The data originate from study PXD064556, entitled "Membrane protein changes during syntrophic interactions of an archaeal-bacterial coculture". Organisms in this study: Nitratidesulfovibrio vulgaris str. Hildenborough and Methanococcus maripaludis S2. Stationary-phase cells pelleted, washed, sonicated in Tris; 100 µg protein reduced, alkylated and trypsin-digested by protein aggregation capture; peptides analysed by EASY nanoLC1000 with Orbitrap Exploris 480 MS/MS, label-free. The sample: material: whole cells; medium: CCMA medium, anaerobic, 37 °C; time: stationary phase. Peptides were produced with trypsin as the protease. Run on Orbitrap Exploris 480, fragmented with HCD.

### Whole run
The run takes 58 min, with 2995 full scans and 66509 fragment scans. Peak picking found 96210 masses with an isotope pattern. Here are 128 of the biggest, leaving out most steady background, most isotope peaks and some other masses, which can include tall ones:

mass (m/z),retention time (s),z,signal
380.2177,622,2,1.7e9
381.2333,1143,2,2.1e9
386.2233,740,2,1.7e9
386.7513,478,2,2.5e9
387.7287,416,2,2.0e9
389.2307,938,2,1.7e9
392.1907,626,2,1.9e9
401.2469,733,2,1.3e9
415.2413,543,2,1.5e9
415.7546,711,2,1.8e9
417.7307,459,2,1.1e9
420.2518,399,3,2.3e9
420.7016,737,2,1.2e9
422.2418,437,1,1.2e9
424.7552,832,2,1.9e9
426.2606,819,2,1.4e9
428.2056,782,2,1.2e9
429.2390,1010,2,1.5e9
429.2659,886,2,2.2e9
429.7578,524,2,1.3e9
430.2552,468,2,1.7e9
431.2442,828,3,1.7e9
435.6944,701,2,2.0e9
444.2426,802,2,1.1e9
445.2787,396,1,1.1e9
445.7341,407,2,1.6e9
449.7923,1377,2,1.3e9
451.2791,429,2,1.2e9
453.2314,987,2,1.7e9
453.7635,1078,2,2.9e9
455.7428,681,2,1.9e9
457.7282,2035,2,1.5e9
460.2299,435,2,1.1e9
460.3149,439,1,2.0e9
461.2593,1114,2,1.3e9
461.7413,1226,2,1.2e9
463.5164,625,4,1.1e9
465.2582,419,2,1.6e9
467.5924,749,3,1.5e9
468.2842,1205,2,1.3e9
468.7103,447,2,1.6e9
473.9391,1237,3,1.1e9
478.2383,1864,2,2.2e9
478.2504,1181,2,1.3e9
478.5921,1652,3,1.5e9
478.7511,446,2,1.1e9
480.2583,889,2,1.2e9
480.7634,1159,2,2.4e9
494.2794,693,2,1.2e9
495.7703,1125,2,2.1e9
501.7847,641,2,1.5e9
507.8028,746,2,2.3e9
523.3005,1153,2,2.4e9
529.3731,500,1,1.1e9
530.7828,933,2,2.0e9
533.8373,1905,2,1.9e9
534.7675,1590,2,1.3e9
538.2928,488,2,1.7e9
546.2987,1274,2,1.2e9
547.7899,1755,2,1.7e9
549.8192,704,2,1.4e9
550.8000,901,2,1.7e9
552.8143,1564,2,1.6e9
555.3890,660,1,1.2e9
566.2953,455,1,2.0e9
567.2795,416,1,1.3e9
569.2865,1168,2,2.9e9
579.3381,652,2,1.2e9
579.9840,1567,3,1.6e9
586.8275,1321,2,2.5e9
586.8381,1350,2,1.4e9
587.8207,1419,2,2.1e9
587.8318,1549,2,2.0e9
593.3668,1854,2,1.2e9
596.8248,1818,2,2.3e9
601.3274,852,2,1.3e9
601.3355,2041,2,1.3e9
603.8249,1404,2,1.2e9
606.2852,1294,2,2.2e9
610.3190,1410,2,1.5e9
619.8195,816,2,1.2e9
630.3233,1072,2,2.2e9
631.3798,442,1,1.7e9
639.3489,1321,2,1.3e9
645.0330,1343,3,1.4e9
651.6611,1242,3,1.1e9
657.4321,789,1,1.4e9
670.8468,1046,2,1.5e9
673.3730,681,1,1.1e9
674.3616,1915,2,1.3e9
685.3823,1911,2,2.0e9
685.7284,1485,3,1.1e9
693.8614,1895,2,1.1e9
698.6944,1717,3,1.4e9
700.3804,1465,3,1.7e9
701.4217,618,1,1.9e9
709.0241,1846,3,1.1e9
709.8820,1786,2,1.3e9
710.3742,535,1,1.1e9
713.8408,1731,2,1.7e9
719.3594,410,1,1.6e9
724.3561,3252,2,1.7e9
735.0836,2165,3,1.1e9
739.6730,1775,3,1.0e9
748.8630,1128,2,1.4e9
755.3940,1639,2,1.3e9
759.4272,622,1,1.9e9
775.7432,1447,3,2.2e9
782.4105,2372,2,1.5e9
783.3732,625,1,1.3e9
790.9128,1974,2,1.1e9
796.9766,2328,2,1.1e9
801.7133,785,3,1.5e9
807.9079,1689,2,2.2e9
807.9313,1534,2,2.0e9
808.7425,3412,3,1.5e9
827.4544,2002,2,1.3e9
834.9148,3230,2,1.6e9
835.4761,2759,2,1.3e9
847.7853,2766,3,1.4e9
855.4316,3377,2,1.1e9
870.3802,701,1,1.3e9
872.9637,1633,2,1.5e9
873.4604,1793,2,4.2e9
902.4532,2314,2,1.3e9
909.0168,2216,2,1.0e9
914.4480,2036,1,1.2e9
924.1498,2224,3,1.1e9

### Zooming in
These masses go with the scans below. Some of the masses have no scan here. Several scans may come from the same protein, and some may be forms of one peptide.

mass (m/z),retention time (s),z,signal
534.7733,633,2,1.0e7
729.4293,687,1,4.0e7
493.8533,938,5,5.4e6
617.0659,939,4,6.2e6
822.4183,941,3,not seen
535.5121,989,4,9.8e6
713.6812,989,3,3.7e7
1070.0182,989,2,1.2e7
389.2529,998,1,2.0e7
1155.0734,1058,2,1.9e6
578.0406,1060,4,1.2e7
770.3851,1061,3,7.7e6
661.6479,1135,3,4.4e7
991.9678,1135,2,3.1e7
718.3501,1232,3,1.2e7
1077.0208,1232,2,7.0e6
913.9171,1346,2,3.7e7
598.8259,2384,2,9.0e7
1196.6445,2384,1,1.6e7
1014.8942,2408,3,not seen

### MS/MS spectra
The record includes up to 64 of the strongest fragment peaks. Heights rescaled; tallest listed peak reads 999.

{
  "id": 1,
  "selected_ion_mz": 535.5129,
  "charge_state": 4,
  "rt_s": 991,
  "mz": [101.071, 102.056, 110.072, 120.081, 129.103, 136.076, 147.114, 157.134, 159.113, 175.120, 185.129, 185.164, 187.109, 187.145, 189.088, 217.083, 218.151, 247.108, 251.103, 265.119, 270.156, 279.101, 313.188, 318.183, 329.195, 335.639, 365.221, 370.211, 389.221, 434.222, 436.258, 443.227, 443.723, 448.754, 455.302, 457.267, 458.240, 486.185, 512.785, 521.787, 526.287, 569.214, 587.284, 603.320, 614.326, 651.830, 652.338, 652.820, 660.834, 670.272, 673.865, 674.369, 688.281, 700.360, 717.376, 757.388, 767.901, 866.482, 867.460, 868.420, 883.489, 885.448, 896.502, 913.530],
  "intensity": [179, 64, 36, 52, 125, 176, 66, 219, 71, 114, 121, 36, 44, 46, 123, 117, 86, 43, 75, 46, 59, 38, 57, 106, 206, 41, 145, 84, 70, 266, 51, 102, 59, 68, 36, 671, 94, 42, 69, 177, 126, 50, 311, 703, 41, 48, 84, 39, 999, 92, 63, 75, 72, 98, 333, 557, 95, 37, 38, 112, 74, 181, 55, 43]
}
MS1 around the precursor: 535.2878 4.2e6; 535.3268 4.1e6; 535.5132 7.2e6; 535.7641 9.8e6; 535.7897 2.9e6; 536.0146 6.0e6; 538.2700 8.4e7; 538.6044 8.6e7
Fragment annotation:
ion	m/z
y1 +R	175.12
y7	913.53
y7++	457.27
y8++ +E	521.79
y9++ +Y	603.32
y10++ +D	660.83
y11++ +L	717.38
y12++ +T	767.90
b2 +SE	217.08
y7-NH3	896.50
y7-NH3++	448.75
y8-H2O++	512.79
y10-H2O++	651.83
b5-H2O	486.19
b7-H2O	688.28
a2	189.09
internal-DY-CO	251.10
internal-DY	279.10
immonium E	102.06
immonium Y	136.08
Candidates:
1) SEEGTTTLDYEPEEVKRR | good, 90%
Source protein: Elongation factor G (DVU_0881, Q72DP8, Nitratidesulfovibrio vulgaris)

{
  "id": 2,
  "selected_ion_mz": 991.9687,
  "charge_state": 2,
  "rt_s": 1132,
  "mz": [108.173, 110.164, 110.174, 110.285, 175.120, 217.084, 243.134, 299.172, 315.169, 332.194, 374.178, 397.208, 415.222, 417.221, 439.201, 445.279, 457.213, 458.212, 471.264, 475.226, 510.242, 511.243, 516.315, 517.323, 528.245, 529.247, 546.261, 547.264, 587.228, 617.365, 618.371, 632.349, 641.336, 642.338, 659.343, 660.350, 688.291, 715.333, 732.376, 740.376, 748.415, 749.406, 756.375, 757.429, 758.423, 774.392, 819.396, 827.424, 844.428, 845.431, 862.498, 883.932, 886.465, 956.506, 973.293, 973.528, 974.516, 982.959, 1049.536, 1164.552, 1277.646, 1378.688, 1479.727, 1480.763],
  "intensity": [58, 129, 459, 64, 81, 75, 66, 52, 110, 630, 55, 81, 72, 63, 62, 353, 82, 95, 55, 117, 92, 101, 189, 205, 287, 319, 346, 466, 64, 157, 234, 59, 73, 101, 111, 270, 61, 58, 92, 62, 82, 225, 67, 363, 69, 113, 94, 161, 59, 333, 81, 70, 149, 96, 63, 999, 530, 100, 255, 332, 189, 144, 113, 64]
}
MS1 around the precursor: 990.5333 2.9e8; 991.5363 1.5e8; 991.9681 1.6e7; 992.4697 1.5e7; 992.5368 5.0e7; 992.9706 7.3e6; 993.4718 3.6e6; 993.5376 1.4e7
Relative to scan 1, this peptide measures about 156.10 Da lighter. Shared peaks include that scan's b2 and y1. Moved by the same mass: scan 1's y7 to 757.43 (y6 here).
Fragment annotation:
ion	m/z
y1 +R	175.12
y6	757.43
y7 +E	886.47
y8 +Y	1049.54
y9 +D	1164.55
y10 +L	1277.65
y11 +T	1378.69
y12 +T	1479.73
y12++	740.38
y14++ +GT	819.40
y15++ +E	883.93
b2 +SE	217.08
b6-H2O	587.23
b7-H2O	688.29
precursor-H2O++	982.96
Candidates:
1) SEEGTTTLDYEPEEVKR | firm, 99%
Source protein: Elongation factor G (DVU_0881, Q72DP8, Nitratidesulfovibrio vulgaris)

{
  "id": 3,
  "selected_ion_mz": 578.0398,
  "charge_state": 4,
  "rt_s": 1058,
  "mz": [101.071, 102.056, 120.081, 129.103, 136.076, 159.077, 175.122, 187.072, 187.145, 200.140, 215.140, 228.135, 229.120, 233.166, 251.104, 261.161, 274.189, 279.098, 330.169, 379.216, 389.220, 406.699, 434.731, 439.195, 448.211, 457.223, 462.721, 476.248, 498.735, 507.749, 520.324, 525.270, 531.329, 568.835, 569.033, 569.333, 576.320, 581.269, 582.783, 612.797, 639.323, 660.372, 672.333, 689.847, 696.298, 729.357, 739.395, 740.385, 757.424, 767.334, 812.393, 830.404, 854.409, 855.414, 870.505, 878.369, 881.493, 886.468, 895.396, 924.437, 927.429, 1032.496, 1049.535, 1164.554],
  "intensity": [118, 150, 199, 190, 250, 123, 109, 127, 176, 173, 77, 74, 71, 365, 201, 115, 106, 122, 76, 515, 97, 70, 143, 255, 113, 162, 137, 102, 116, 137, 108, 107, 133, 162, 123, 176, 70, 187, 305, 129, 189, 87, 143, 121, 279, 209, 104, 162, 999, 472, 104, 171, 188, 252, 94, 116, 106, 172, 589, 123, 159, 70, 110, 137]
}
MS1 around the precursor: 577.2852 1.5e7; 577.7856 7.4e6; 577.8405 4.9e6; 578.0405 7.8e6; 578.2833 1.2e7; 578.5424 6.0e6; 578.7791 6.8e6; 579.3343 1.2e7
Against scan 2, the neutral mass is about 326.21 Da heavier. Shared peaks include that scan's y1, y6, y7, y8 and y9.
Fragment annotation:
ion	m/z
y1 +R	175.12
y4 +EVK	531.33
y5 +E	660.37
y6 +P	757.42
y6++	379.22
y7 +E	886.47
y8 +Y	1049.54
y8++	525.27
y9 +D	1164.55
y9++	582.78
y10++ +L	639.32
y11++ +T	689.85
b6	672.33
b7 +G	729.36
b8 +T	830.40
b10 +TT	1032.50
y7-H2O++	434.73
b8-H2O	812.39
b8-H2O++	406.70
b9-H2O++	457.22
b10-H2O++	507.75
internal-GT	159.08
internal-EG	187.07
internal-TL-CO	187.15
internal-TL	215.14
internal-LD	229.12
internal-DY-CO	251.10
internal-DY	279.10
internal-TLD	330.17
immonium E	102.06
immonium Y	136.08
Candidates:
1) LGRSEEGTTTLDYEPEEVKR | firm, 99%
Source protein: Elongation factor G (DVU_0881, Q72DP8, Nitratidesulfovibrio vulgaris)
Looks chimeric with: FLQADGGYER [z=2] - b2 261.16, b3 389.22, y5 581.27, y6 696.30, y7 767.33, y8 895.40

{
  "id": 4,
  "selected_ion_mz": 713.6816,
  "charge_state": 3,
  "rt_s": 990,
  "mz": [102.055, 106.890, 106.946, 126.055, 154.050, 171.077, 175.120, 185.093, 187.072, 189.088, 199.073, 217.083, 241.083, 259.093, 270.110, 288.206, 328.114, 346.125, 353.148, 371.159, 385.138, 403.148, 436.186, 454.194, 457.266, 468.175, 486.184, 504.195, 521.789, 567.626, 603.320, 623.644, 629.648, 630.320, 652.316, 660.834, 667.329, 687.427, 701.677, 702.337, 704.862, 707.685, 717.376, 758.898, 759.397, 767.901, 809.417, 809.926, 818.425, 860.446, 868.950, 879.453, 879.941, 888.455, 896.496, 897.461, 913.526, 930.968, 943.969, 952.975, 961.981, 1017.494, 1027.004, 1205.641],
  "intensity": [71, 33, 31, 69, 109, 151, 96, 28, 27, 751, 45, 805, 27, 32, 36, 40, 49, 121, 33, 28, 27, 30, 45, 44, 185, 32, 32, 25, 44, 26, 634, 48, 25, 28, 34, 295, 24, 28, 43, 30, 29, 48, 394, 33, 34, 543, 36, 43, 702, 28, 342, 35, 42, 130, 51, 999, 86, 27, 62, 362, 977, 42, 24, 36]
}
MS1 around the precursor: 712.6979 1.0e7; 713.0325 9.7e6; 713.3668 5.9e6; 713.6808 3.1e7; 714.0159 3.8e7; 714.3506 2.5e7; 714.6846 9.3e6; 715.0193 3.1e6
Same neutral mass as scan 1, in a different charge state and at about the same time. Shared peaks include that scan's y1, y7, y7++, y8++, y9++, y10++, y11++ and y12++.
Fragment annotation:
ion	m/z
y1 +R	175.12
y5	687.43
y7 +PE	913.53
y7++	457.27
y8++ +E	521.79
y9 +Y	1205.64
y9++	603.32
y10++ +D	660.83
y11++ +L	717.38
y12++ +T	767.90
y13++ +T	818.43
y14++ +T	868.95
y15++ +G	897.46
y16++ +E	961.98
b2 +SE	217.08
b3 +E	346.13
b4 +G	403.15
b5 +T	504.20
y7-NH3	896.50
y10-NH3++	652.32
y12-H2O++	758.90
y13-H2O++	809.42
y15-H2O++	888.46
y16-H2O++	952.98
y17-H2O++	1017.49
b2-H2O	199.07
b3-H2O	328.11
b4-H2O	385.14
b5-H2O	486.18
a2	189.09
internal-EG	187.07
internal-EE-H2O	241.08
internal-EE	259.09
immonium E	102.06
y12-H2O++ isotope	759.40
y13-H2O++ isotope	809.93
Candidates:
1) SEEGTTTLDYEPEEVKRR | firm, 99%
Source protein: Elongation factor G (DVU_0881, Q72DP8, Nitratidesulfovibrio vulgaris)

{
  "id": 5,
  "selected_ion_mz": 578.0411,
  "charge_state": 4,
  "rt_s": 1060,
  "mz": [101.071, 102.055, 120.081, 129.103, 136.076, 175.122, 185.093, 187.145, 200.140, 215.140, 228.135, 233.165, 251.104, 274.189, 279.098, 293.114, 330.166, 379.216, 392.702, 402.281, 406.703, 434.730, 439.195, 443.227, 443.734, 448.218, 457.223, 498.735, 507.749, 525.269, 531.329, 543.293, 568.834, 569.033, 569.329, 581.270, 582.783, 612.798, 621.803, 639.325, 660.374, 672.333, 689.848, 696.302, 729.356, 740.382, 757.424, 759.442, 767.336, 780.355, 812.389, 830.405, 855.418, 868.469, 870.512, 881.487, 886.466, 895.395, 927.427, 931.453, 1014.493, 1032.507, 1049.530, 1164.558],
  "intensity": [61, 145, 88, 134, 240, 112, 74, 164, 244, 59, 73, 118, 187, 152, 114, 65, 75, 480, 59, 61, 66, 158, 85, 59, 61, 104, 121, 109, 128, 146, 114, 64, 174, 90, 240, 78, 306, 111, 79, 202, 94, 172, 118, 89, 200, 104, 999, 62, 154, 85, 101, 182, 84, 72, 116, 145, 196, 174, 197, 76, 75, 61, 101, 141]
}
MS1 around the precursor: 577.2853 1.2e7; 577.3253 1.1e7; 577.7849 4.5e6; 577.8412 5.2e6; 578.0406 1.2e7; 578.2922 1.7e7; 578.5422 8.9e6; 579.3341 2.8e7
Same precursor as scan 3 and at about the same time. The peaks in common include that scan's y6++, y7, y8, y8++, y9, y9++, y10++ and y11++.
Fragment annotation:
ion	m/z
y1 +R	175.12
y3 +VK	402.28
y4 +E	531.33
y5 +E	660.37
y6 +P	757.42
y6++	379.22
y7 +E	886.47
y7++	443.73
y8 +Y	1049.53
y8++	525.27
y9 +D	1164.56
y9++	582.78
y10++ +L	639.33
y11++ +T	689.85
b5	543.29
b6 +E	672.33
b7 +G	729.36
b8 +T	830.41
b9 +T	931.45
b10 +T	1032.51
y7-H2O++	434.73
b8-H2O	812.39
b8-H2O++	406.70
b9-H2O++	457.22
b10-H2O	1014.49
b10-H2O++	507.75
b12-H2O++	621.80
internal-TL-CO	187.15
internal-TL	215.14
internal-DY-CO	251.10
internal-DY	279.10
internal-YE	293.11
internal-TLD	330.17
immonium E	102.06
immonium Y	136.08
Candidates:
1) LGRSEEGTTTLDYEPEEVKR | firm, 99%
Source protein: Elongation factor G (DVU_0881, Q72DP8, Nitratidesulfovibrio vulgaris)
Looks chimeric with: FLQADGGYER [z=2] - y5 581.27, y6 696.30, y7 767.34, y8 895.40

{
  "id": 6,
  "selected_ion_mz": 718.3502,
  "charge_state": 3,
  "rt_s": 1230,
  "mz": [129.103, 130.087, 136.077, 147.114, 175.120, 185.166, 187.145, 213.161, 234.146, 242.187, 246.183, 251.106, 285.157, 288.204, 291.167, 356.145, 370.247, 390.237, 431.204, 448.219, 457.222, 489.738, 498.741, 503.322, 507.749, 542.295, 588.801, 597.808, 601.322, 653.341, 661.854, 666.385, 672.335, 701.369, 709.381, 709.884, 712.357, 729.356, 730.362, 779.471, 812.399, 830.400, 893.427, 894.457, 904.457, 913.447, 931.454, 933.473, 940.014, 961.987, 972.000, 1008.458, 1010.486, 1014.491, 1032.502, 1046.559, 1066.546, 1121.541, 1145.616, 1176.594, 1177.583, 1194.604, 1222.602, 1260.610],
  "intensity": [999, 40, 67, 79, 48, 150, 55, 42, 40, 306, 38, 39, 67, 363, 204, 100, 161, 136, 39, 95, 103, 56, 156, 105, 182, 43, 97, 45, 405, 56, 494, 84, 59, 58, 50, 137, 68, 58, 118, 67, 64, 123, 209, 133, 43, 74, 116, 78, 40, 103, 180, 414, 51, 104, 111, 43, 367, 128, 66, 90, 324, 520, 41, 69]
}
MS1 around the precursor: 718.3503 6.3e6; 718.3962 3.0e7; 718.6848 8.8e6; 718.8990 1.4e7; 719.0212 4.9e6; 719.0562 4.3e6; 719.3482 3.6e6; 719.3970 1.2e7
Relative to scan 3, this peptide measures about 156.10 Da lighter. Recurring here: that scan's b6, b7, b8 and b10. Shifted by that mass: that scan's y6 to 601.32 (y5 here), y7 to 730.36 (y6 here), y8 to 893.43 (y7 here), y9 to 1008.46 (y8 here).
Fragment annotation:
ion	m/z
y1 +K	147.11
y2 +V	246.18
y5 +PEE	601.32
y6 +E	730.36
y7 +Y	893.43
y8 +D	1008.46
y9 +L	1121.54
b6	672.34
b7 +G	729.36
b8 +T	830.40
b9 +T	931.45
b10 +T	1032.50
b12 +LD	1260.61
y1-H2O	129.10
y1-NH3	130.09
b8-H2O	812.40
b9-H2O	913.45
b9-H2O++	457.22
b10-H2O	1014.49
b10-H2O++	507.75
internal-EPE	356.15
immonium Y	136.08
Candidates:
1) LGRSEEGTTTLDYEPEEVK | firm, 99%
Source protein: Elongation factor G (DVU_0881, Q72DP8, Nitratidesulfovibrio vulgaris)
Looks chimeric with: IKQGDDLYLVGSK [z=2] - y2 234.15, b2 242.19, y3 291.17, b3 370.25, y4 390.24, y5 503.32, b5 542.30, y6 666.39, y7 779.47, b8 933.47, b9 1046.56, y10 1066.55, y11 1194.60

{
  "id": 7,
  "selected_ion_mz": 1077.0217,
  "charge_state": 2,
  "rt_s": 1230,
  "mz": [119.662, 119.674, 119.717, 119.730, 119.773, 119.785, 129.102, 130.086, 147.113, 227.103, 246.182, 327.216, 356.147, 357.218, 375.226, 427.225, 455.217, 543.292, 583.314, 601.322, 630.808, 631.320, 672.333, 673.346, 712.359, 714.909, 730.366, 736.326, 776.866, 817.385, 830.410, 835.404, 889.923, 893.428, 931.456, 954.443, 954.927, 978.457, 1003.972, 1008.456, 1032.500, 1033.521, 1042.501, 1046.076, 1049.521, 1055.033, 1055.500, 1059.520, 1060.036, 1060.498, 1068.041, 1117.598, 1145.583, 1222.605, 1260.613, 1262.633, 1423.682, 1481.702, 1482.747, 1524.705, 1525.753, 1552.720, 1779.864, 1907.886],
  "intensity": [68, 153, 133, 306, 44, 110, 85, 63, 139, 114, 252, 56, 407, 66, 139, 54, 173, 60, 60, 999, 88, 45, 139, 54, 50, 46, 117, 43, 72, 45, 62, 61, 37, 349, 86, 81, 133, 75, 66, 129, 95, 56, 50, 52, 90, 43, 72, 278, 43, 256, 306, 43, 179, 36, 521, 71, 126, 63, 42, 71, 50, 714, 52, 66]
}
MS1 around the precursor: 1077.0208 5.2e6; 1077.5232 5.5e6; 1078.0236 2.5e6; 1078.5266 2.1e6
The same neutral mass as scan 6, in a different charge state and at about the same time. Recurring here: that scan's b10, b12, y1, y2, y5, y6, y7 and y8.
Fragment annotation:
ion	m/z
y1 +K	147.11
y2 +V	246.18
y3 +E	375.23
y5 +PE	601.32
y6 +E	730.37
y7 +Y	893.43
y8 +D	1008.46
y10 +TL	1222.61
y13 +GTT	1481.70
b3 +LGR	327.22
b5 +SE	543.29
b6 +E	672.33
b8 +GT	830.41
b9 +T	931.46
b10 +T	1032.50
b11 +L	1145.58
b12 +D	1260.61
b12++	630.81
b13 +Y	1423.68
b14 +E	1552.72
b14++	776.87
b16++ +PE	889.92
b17 +E	1907.89
b17++	954.44
b18++ +V	1003.97
y1-H2O	129.10
y1-NH3	130.09
y3-H2O	357.22
y5-H2O	583.31
y6-H2O	712.36
a11	1117.60
internal-EP	227.10
internal-EPE	356.15
internal-PEEV	455.22
Candidates:
1) LGRSEEGTTTLDYEPEEVK | firm, 99%
Source protein: Elongation factor G (DVU_0881, Q72DP8, Nitratidesulfovibrio vulgaris)

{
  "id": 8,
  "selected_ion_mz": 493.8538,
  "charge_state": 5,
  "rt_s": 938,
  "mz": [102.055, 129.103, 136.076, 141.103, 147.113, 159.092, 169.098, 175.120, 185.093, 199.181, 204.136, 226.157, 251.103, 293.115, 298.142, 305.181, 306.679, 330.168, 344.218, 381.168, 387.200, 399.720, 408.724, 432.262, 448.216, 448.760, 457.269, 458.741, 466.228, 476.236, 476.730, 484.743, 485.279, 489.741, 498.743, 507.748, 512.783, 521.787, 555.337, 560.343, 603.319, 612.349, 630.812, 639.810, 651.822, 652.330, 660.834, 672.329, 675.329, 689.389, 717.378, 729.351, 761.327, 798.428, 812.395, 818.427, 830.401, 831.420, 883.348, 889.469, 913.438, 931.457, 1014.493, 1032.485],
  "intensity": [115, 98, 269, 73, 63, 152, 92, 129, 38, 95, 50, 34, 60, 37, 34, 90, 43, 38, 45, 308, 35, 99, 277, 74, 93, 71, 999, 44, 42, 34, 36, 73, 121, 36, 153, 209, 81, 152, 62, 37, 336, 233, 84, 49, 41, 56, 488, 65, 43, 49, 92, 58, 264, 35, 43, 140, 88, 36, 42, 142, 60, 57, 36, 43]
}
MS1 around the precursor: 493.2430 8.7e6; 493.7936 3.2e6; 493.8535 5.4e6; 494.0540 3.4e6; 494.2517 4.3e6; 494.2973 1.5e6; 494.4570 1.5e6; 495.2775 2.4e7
Compared with scan 5, this peptide measures about 156.10 Da heavier. The peaks in common include scan 5's b6, b7, b8, b9, b10 and y1. Shifted by that mass, divided by the ion's charge: that scan's y6++ to 457.27 (y7++ here), y7++ to 521.79 (y8++ here), y8++ to 603.32 (y9++ here), y9++ to 660.83 (y10++ here), y10++ to 717.38 (y11++ here).
Fragment annotation:
ion	m/z
y1 +R	175.12
y5++	344.22
y7++ +PE	457.27
y7+++	305.18
y8++ +E	521.79
y9++ +Y	603.32
y10++ +D	660.83
y11++ +L	717.38
y13++ +TT	818.43
b6	672.33
b7 +G	729.35
b8 +T	830.40
b9 +T	931.46
b9++	466.23
b10 +T	1032.49
b12++ +LD	630.81
y8-H2O++	512.78
y10-H2O++	651.82
y10-NH3++	652.33
b8-H2O	812.40
b9-H2O	913.44
b10-H2O	1014.49
b10-H2O++	507.75
internal-YE	293.12
internal-TLD	330.17
immonium E	102.06
immonium Y	136.08
Candidates:
1) LGRSEEGTTTLDYEPEEVKRR | firm, 99%
Source protein: Elongation factor G (DVU_0881, Q72DP8, Nitratidesulfovibrio vulgaris)

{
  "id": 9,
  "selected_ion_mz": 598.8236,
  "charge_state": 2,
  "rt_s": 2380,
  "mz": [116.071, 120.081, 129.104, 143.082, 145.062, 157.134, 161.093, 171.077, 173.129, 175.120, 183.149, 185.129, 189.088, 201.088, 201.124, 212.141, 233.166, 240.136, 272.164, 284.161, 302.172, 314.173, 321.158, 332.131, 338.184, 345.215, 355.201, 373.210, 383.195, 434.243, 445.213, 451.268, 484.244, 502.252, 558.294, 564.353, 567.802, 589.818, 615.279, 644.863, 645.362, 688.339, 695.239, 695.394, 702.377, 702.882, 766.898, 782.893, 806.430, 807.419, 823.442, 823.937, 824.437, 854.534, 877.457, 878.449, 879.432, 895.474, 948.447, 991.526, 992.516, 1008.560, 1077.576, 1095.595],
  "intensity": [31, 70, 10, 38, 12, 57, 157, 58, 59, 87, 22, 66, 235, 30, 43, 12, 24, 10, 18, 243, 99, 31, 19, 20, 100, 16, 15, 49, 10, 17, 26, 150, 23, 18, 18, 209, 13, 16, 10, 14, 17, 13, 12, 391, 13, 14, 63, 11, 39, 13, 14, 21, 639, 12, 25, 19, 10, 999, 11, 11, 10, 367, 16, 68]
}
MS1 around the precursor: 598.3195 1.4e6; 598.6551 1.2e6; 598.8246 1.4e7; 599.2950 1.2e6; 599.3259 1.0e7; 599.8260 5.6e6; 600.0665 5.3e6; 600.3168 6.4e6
Fragment annotation:
ion	m/z
y1 +R	175.12
y2 +Y	338.18
y3 +L	451.27
y4 +L	564.35
y5 +M	695.39
y6 +E	824.44
y7 +A	895.47
y8 +L	1008.56
y9 +S	1095.60
b2 +TS	189.09
b3 +L	302.17
b4 +A	373.21
b5 +E	502.25
y2-NH3	321.16
y3-NH3	434.24
y6-H2O	806.43
y7-H2O	877.46
y7-NH3	878.45
y8-NH3	991.53
y9-H2O	1077.58
b2-H2O	171.08
b3-H2O	284.16
b4-H2O	355.20
b5-H2O	484.24
b6-H2O	615.28
a2	161.09
a4	345.22
precursor-H2O++	589.82
internal-LA-CO	157.13
internal-SL-CO	173.13
internal-LA	185.13
internal-AE	201.09
internal-SL	201.12
internal-SLA	272.16
internal-LAE	314.17
internal-AEM	332.13
internal-LAEM	445.21
Candidates:
1) TSLAEMLLYR | firm, 99%
Source protein: Elongation factor G (DVU_0881, Q72DP8, Nitratidesulfovibrio vulgaris)

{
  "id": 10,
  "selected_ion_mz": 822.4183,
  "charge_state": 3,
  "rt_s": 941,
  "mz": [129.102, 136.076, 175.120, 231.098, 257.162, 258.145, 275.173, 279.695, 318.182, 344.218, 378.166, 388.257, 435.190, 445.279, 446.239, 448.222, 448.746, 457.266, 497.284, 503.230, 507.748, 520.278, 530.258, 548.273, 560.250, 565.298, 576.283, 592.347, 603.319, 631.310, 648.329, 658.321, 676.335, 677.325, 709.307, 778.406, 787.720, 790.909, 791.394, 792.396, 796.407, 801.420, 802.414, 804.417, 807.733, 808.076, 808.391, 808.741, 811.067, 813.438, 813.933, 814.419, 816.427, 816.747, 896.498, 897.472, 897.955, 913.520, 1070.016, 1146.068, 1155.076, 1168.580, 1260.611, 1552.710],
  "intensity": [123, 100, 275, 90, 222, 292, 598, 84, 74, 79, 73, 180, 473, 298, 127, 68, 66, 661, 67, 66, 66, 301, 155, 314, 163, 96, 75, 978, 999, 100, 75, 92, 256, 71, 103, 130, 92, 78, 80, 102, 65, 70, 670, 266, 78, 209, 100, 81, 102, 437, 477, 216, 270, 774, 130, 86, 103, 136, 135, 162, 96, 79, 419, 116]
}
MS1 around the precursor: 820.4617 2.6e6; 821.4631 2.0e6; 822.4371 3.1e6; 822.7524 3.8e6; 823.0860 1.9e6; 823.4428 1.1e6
The same neutral mass as scan 8, at another charge and at about the same time. The peaks in common include scan 8's y1, y5++, y7++ and y9++.
Fragment annotation:
ion	m/z
y1 +R	175.12
y4++ +VKR	279.70
y5++ +E	344.22
y7 +PE	913.52
y7++	457.27
y9++ +YE	603.32
y18++	1070.02
b12	1260.61
b14 +YE	1552.71
b20++	1146.07
y7-NH3	896.50
b10-H2O++	507.75
precursor-NH3+++	816.75
immonium Y	136.08
Candidates:
1) LGRSEEGTTTLDYEPEEVKRR | good, 90%
Source protein: Elongation factor G (DVU_0881, Q72DP8, Nitratidesulfovibrio vulgaris)

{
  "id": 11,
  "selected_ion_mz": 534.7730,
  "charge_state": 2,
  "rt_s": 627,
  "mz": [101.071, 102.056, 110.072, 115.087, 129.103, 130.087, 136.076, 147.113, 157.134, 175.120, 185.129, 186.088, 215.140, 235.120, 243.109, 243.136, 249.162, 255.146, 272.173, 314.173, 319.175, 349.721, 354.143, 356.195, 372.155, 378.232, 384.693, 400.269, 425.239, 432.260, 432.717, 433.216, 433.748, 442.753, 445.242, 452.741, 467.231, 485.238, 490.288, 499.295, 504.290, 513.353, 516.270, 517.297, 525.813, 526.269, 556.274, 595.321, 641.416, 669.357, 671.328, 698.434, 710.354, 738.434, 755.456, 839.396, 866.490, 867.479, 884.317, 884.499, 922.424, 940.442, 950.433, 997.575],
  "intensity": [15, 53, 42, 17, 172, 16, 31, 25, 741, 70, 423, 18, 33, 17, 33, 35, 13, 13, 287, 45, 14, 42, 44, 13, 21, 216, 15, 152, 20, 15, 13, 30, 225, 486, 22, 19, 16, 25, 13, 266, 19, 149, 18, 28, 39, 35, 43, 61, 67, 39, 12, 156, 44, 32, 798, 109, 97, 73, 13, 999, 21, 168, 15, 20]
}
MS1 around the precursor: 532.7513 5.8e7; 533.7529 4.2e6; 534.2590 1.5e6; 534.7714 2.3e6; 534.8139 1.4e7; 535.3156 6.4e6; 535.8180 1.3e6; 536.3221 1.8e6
Fragment annotation:
ion	m/z
y1 +R	175.12
y3 +SG	319.18
y4 +I	432.26
y5 +Y	595.32
y6 +D	710.35
y7 +E	839.40
y8 +T	940.44
y8-H2O	922.42
immonium E	102.06
immonium Y	136.08
Candidates:
1) KTEDYISGR | good, 90%
Source protein: Phosphate import ATP-binding protein PstB (pstB, Q6LY93, Methanococcus maripaludis)
Looks chimeric with: ALEGGQLKPR [z=2] - b2 185.13, y2 272.17, b3 314.17, y3 400.27, y4 513.35, b6 556.27, y5 641.42, b7 669.36, y6 698.43, y7 755.46, y8 884.50

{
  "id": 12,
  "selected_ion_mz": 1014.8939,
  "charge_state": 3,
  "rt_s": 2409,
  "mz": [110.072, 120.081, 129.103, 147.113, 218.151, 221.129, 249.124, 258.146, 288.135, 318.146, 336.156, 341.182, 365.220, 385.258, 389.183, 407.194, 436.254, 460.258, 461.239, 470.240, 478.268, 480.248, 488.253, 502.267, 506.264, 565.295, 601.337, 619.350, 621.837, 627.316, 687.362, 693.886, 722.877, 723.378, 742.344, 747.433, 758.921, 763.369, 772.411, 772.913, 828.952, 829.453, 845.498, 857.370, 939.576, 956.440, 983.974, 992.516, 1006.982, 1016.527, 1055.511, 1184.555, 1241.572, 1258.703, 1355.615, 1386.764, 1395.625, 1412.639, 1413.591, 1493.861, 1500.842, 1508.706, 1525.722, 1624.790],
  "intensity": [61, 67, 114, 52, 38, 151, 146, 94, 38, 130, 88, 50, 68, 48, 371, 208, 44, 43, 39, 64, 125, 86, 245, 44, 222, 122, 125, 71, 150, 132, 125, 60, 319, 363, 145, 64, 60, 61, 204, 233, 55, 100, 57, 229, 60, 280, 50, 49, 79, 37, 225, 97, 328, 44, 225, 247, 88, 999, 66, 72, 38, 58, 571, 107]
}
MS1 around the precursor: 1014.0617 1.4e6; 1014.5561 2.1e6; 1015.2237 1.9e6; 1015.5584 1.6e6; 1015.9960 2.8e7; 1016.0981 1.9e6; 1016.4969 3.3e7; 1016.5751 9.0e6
Fragment annotation: none made
Candidates: unassigned

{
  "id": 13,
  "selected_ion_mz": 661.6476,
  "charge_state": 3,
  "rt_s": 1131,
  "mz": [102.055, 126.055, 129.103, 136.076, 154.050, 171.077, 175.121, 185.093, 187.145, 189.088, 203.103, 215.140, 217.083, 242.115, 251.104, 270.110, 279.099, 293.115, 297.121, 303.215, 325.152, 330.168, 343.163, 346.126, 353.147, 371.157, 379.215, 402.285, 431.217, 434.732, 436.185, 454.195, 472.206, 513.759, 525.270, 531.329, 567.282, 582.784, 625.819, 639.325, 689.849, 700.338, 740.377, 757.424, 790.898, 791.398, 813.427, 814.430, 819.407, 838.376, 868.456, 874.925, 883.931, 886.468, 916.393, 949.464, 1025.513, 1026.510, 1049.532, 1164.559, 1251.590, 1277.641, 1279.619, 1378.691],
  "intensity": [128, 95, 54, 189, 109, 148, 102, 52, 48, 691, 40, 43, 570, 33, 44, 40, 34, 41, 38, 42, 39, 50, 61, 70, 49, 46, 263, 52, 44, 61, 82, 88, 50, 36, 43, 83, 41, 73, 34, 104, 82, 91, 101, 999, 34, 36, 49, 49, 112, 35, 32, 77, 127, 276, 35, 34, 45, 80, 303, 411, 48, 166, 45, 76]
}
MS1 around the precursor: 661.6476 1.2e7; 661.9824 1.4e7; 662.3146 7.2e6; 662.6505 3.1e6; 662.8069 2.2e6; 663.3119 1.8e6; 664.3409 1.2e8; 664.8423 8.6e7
The same neutral mass as scan 2, at another charge and at about the same time. Shared peaks include scan 2's y7, y8, y9, y10, y11, y12++, y14++ and y15++.
Fragment annotation:
ion	m/z
y1 +R	175.12
y2 +K	303.22
y3 +V	402.29
y4 +E	531.33
y6 +PE	757.42
y6++	379.22
y7 +E	886.47
y8 +Y	1049.53
y8++	525.27
y9 +D	1164.56
y9++	582.78
y10 +L	1277.64
y10++	639.33
y11 +T	1378.69
y11++	689.85
y12++ +T	740.38
y13++ +T	790.90
y14++ +G	819.41
y15++ +E	883.93
b2 +SE	217.08
b3 +E	346.13
y7-H2O	868.46
y7-H2O++	434.73
y15-H2O++	874.93
b9-H2O	916.39
a2	189.09
internal-TT-H2O	185.09
internal-TL-CO	187.15
internal-TT	203.10
internal-TL	215.14
internal-DY-CO	251.10
internal-DY	279.10
internal-YE	293.12
internal-TLD	330.17
internal-TTLD	431.22
immonium E	102.06
immonium Y	136.08
y13++ isotope	791.40
Candidates:
1) SEEGTTTLDYEPEEVKR | firm, 99%
Source protein: Elongation factor G (DVU_0881, Q72DP8, Nitratidesulfovibrio vulgaris)

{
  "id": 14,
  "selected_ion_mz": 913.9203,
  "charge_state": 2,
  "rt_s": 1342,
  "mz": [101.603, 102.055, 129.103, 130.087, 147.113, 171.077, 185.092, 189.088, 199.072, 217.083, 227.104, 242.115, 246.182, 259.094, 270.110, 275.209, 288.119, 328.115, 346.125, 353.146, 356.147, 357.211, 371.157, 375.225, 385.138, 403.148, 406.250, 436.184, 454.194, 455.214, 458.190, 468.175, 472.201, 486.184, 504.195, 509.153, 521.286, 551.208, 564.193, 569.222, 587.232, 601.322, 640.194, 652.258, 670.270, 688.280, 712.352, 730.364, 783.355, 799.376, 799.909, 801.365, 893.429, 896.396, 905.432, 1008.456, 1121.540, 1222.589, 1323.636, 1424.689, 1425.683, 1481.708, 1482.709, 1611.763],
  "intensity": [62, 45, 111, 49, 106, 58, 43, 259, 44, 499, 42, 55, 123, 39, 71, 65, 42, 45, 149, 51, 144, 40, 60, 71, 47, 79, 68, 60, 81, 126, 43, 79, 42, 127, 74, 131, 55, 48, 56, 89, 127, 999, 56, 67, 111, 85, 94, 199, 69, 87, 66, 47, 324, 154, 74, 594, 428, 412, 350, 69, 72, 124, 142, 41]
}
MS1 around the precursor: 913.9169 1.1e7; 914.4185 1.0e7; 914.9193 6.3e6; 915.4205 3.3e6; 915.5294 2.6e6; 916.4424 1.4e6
Against scan 13, this peptide measures about 156.09 Da lighter. The peaks in common include scan 13's b2 and b3. Shifted by that mass: that scan's y3 to 246.18 (y2 here), y4 to 375.23 (y3 here), y6 to 601.32 (y5 here), y7 to 730.36 (y6 here), y8 to 893.43 (y7 here).
Fragment annotation:
ion	m/z
y1 +K	147.11
y2 +V	246.18
y3 +E	375.23
y5 +PE	601.32
y6 +E	730.36
y7 +Y	893.43
y8 +D	1008.46
y9 +L	1121.54
y10 +T	1222.59
y11 +T	1323.64
y12 +T	1424.69
y13 +G	1481.71
b2 +SE	217.08
b3 +E	346.13
b4 +G	403.15
b5 +T	504.20
y1-H2O	129.10
y1-NH3	130.09
y3-H2O	357.21
y6-H2O	712.35
b2-H2O	199.07
b3-H2O	328.12
b4-H2O	385.14
b5-H2O	486.18
b6-H2O	587.23
b7-H2O	688.28
b8-H2O	801.37
a2	189.09
internal-EP	227.10
internal-EE	259.09
internal-EGT-H2O	270.11
internal-EGT	288.12
internal-EPE	356.15
internal-PEEV	455.21
immonium E	102.06
y12 isotope	1425.68
y13 isotope	1482.71
Candidates:
1) SEEGTTTLDYEPEEVK | firm, 99%
Source protein: Elongation factor G (DVU_0881, Q72DP8, Nitratidesulfovibrio vulgaris)

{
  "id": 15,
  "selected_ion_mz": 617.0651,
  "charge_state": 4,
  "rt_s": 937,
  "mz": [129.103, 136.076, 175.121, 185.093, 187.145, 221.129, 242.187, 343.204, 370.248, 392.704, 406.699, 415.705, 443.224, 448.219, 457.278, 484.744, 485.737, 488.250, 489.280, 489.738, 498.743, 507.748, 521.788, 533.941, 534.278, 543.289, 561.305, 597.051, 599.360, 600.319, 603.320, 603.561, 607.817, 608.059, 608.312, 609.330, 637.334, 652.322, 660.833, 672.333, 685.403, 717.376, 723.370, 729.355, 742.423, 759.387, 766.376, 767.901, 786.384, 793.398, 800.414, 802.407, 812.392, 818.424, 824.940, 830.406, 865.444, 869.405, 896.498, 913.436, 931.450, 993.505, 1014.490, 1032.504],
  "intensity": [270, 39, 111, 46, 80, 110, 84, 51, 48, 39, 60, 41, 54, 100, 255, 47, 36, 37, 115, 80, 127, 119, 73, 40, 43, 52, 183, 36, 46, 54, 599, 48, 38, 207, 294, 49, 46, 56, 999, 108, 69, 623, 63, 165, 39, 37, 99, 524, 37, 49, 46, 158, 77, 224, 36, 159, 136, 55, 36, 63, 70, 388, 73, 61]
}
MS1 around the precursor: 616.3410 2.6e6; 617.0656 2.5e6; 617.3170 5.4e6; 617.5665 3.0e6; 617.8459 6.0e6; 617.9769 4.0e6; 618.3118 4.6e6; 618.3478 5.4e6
The same neutral mass as scan 8, in a different charge state and at about the same time. The peaks in common include scan 8's b9, b10, y1, y8++, y9++, y10++, y11++ and y13++.
Fragment annotation:
ion	m/z
y1 +R	175.12
y8++	521.79
y9++ +Y	603.32
y10++ +D	660.83
y11++ +L	717.38
y12++ +T	767.90
y13++ +T	818.42
b5	543.29
b6 +E	672.33
b7 +G	729.36
b8 +T	830.41
b8++	415.71
b9 +T	931.45
b10 +T	1032.50
y7-NH3	896.50
y10-NH3++	652.32
y12-NH3++	759.39
b8-H2O	812.39
b8-H2O++	406.70
b9-H2O	913.44
b10-H2O	1014.49
b10-H2O++	507.75
a8	802.41
immonium Y	136.08
Candidates:
1) LGRSEEGTTTLDYEPEEVKRR | firm, 99%
Source protein: Elongation factor G (DVU_0881, Q72DP8, Nitratidesulfovibrio vulgaris)

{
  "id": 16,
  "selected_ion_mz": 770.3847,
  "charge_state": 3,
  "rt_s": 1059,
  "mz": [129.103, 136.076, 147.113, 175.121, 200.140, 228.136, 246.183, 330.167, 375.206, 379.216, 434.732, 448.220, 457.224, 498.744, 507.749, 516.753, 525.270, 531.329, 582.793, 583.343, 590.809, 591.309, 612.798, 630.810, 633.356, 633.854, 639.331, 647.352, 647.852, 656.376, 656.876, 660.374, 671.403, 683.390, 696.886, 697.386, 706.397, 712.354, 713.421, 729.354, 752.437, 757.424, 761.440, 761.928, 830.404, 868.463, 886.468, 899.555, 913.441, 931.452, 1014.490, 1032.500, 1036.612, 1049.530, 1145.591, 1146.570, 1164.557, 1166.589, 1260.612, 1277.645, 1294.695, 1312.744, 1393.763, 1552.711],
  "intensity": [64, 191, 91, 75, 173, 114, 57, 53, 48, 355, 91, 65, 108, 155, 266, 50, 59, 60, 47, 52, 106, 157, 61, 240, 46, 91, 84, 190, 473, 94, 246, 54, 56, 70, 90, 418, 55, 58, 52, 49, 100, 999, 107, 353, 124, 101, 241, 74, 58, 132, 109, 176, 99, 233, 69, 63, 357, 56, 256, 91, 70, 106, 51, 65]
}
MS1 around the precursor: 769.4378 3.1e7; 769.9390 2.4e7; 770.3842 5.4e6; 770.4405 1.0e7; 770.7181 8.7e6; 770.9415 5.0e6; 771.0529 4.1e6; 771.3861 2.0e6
Same neutral mass as scan 3, at another charge and at about the same time. Recurring here: that scan's y5, y6, y6++, y7, y8, y8++, y9 and y10++.
Fragment annotation:
ion	m/z
y1 +R	175.12
y4 +EVK	531.33
y5 +E	660.37
y6 +P	757.42
y6++	379.22
y7 +E	886.47
y8 +Y	1049.53
y8++	525.27
y9 +D	1164.56
y10 +L	1277.65
y10++	639.33
b7	729.35
b8 +T	830.40
b9 +T	931.45
b10 +T	1032.50
b10++	516.75
b11 +L	1145.59
b12 +D	1260.61
b12++	630.81
b14 +YE	1552.71
y7-H2O	868.46
y7-H2O++	434.73
b9-H2O	913.44
b9-H2O++	457.22
b10-H2O	1014.49
b10-H2O++	507.75
internal-TLD	330.17
immonium Y	136.08
Candidates:
1) LGRSEEGTTTLDYEPEEVKR | firm, 99%
Source protein: Elongation factor G (DVU_0881, Q72DP8, Nitratidesulfovibrio vulgaris)

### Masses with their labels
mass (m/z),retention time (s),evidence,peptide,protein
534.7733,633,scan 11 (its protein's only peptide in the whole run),KTEDYISGR,pstB (rests on one peptide)
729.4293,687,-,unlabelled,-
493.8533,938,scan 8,LGRSEEGTTTLDYEPEEVKRR,Elongation factor G (Q72DP8)
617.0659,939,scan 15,LGRSEEGTTTLDYEPEEVKRR,Elongation factor G (Q72DP8)
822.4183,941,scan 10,LGRSEEGTTTLDYEPEEVKRR,Elongation factor G (Q72DP8)
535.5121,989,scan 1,SEEGTTTLDYEPEEVKRR,Elongation factor G (Q72DP8)
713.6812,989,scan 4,SEEGTTTLDYEPEEVKRR,Elongation factor G (Q72DP8)
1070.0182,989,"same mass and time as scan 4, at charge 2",SEEGTTTLDYEPEEVKRR,Elongation factor G (Q72DP8)
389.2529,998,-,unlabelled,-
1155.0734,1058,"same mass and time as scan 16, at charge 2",LGRSEEGTTTLDYEPEEVKR,Elongation factor G (Q72DP8)
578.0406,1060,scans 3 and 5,LGRSEEGTTTLDYEPEEVKR,Elongation factor G (Q72DP8)
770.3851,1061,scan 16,LGRSEEGTTTLDYEPEEVKR,Elongation factor G (Q72DP8)
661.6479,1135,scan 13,SEEGTTTLDYEPEEVKR,Elongation factor G (Q72DP8)
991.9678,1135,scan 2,SEEGTTTLDYEPEEVKR,Elongation factor G (Q72DP8)
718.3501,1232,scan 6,LGRSEEGTTTLDYEPEEVK,Elongation factor G (Q72DP8)
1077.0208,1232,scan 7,LGRSEEGTTTLDYEPEEVK,Elongation factor G (Q72DP8)
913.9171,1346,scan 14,SEEGTTTLDYEPEEVK,Elongation factor G (Q72DP8)
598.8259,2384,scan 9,TSLAEMLLYR,Elongation factor G (Q72DP8)
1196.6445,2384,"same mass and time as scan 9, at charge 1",TSLAEMLLYR,Elongation factor G (Q72DP8)
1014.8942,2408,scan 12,unlabelled,-

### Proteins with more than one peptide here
- Scans 1, 2, 3, 4, 5, 6, 7, 8, 9, 10, 13, 14, 15 and 16: 7 peptides of Elongation factor G (DVU_0881, Q72DP8, Nitratidesulfovibrio vulgaris). These scans cover residues 22-31 and 38-58 of its 688 residues.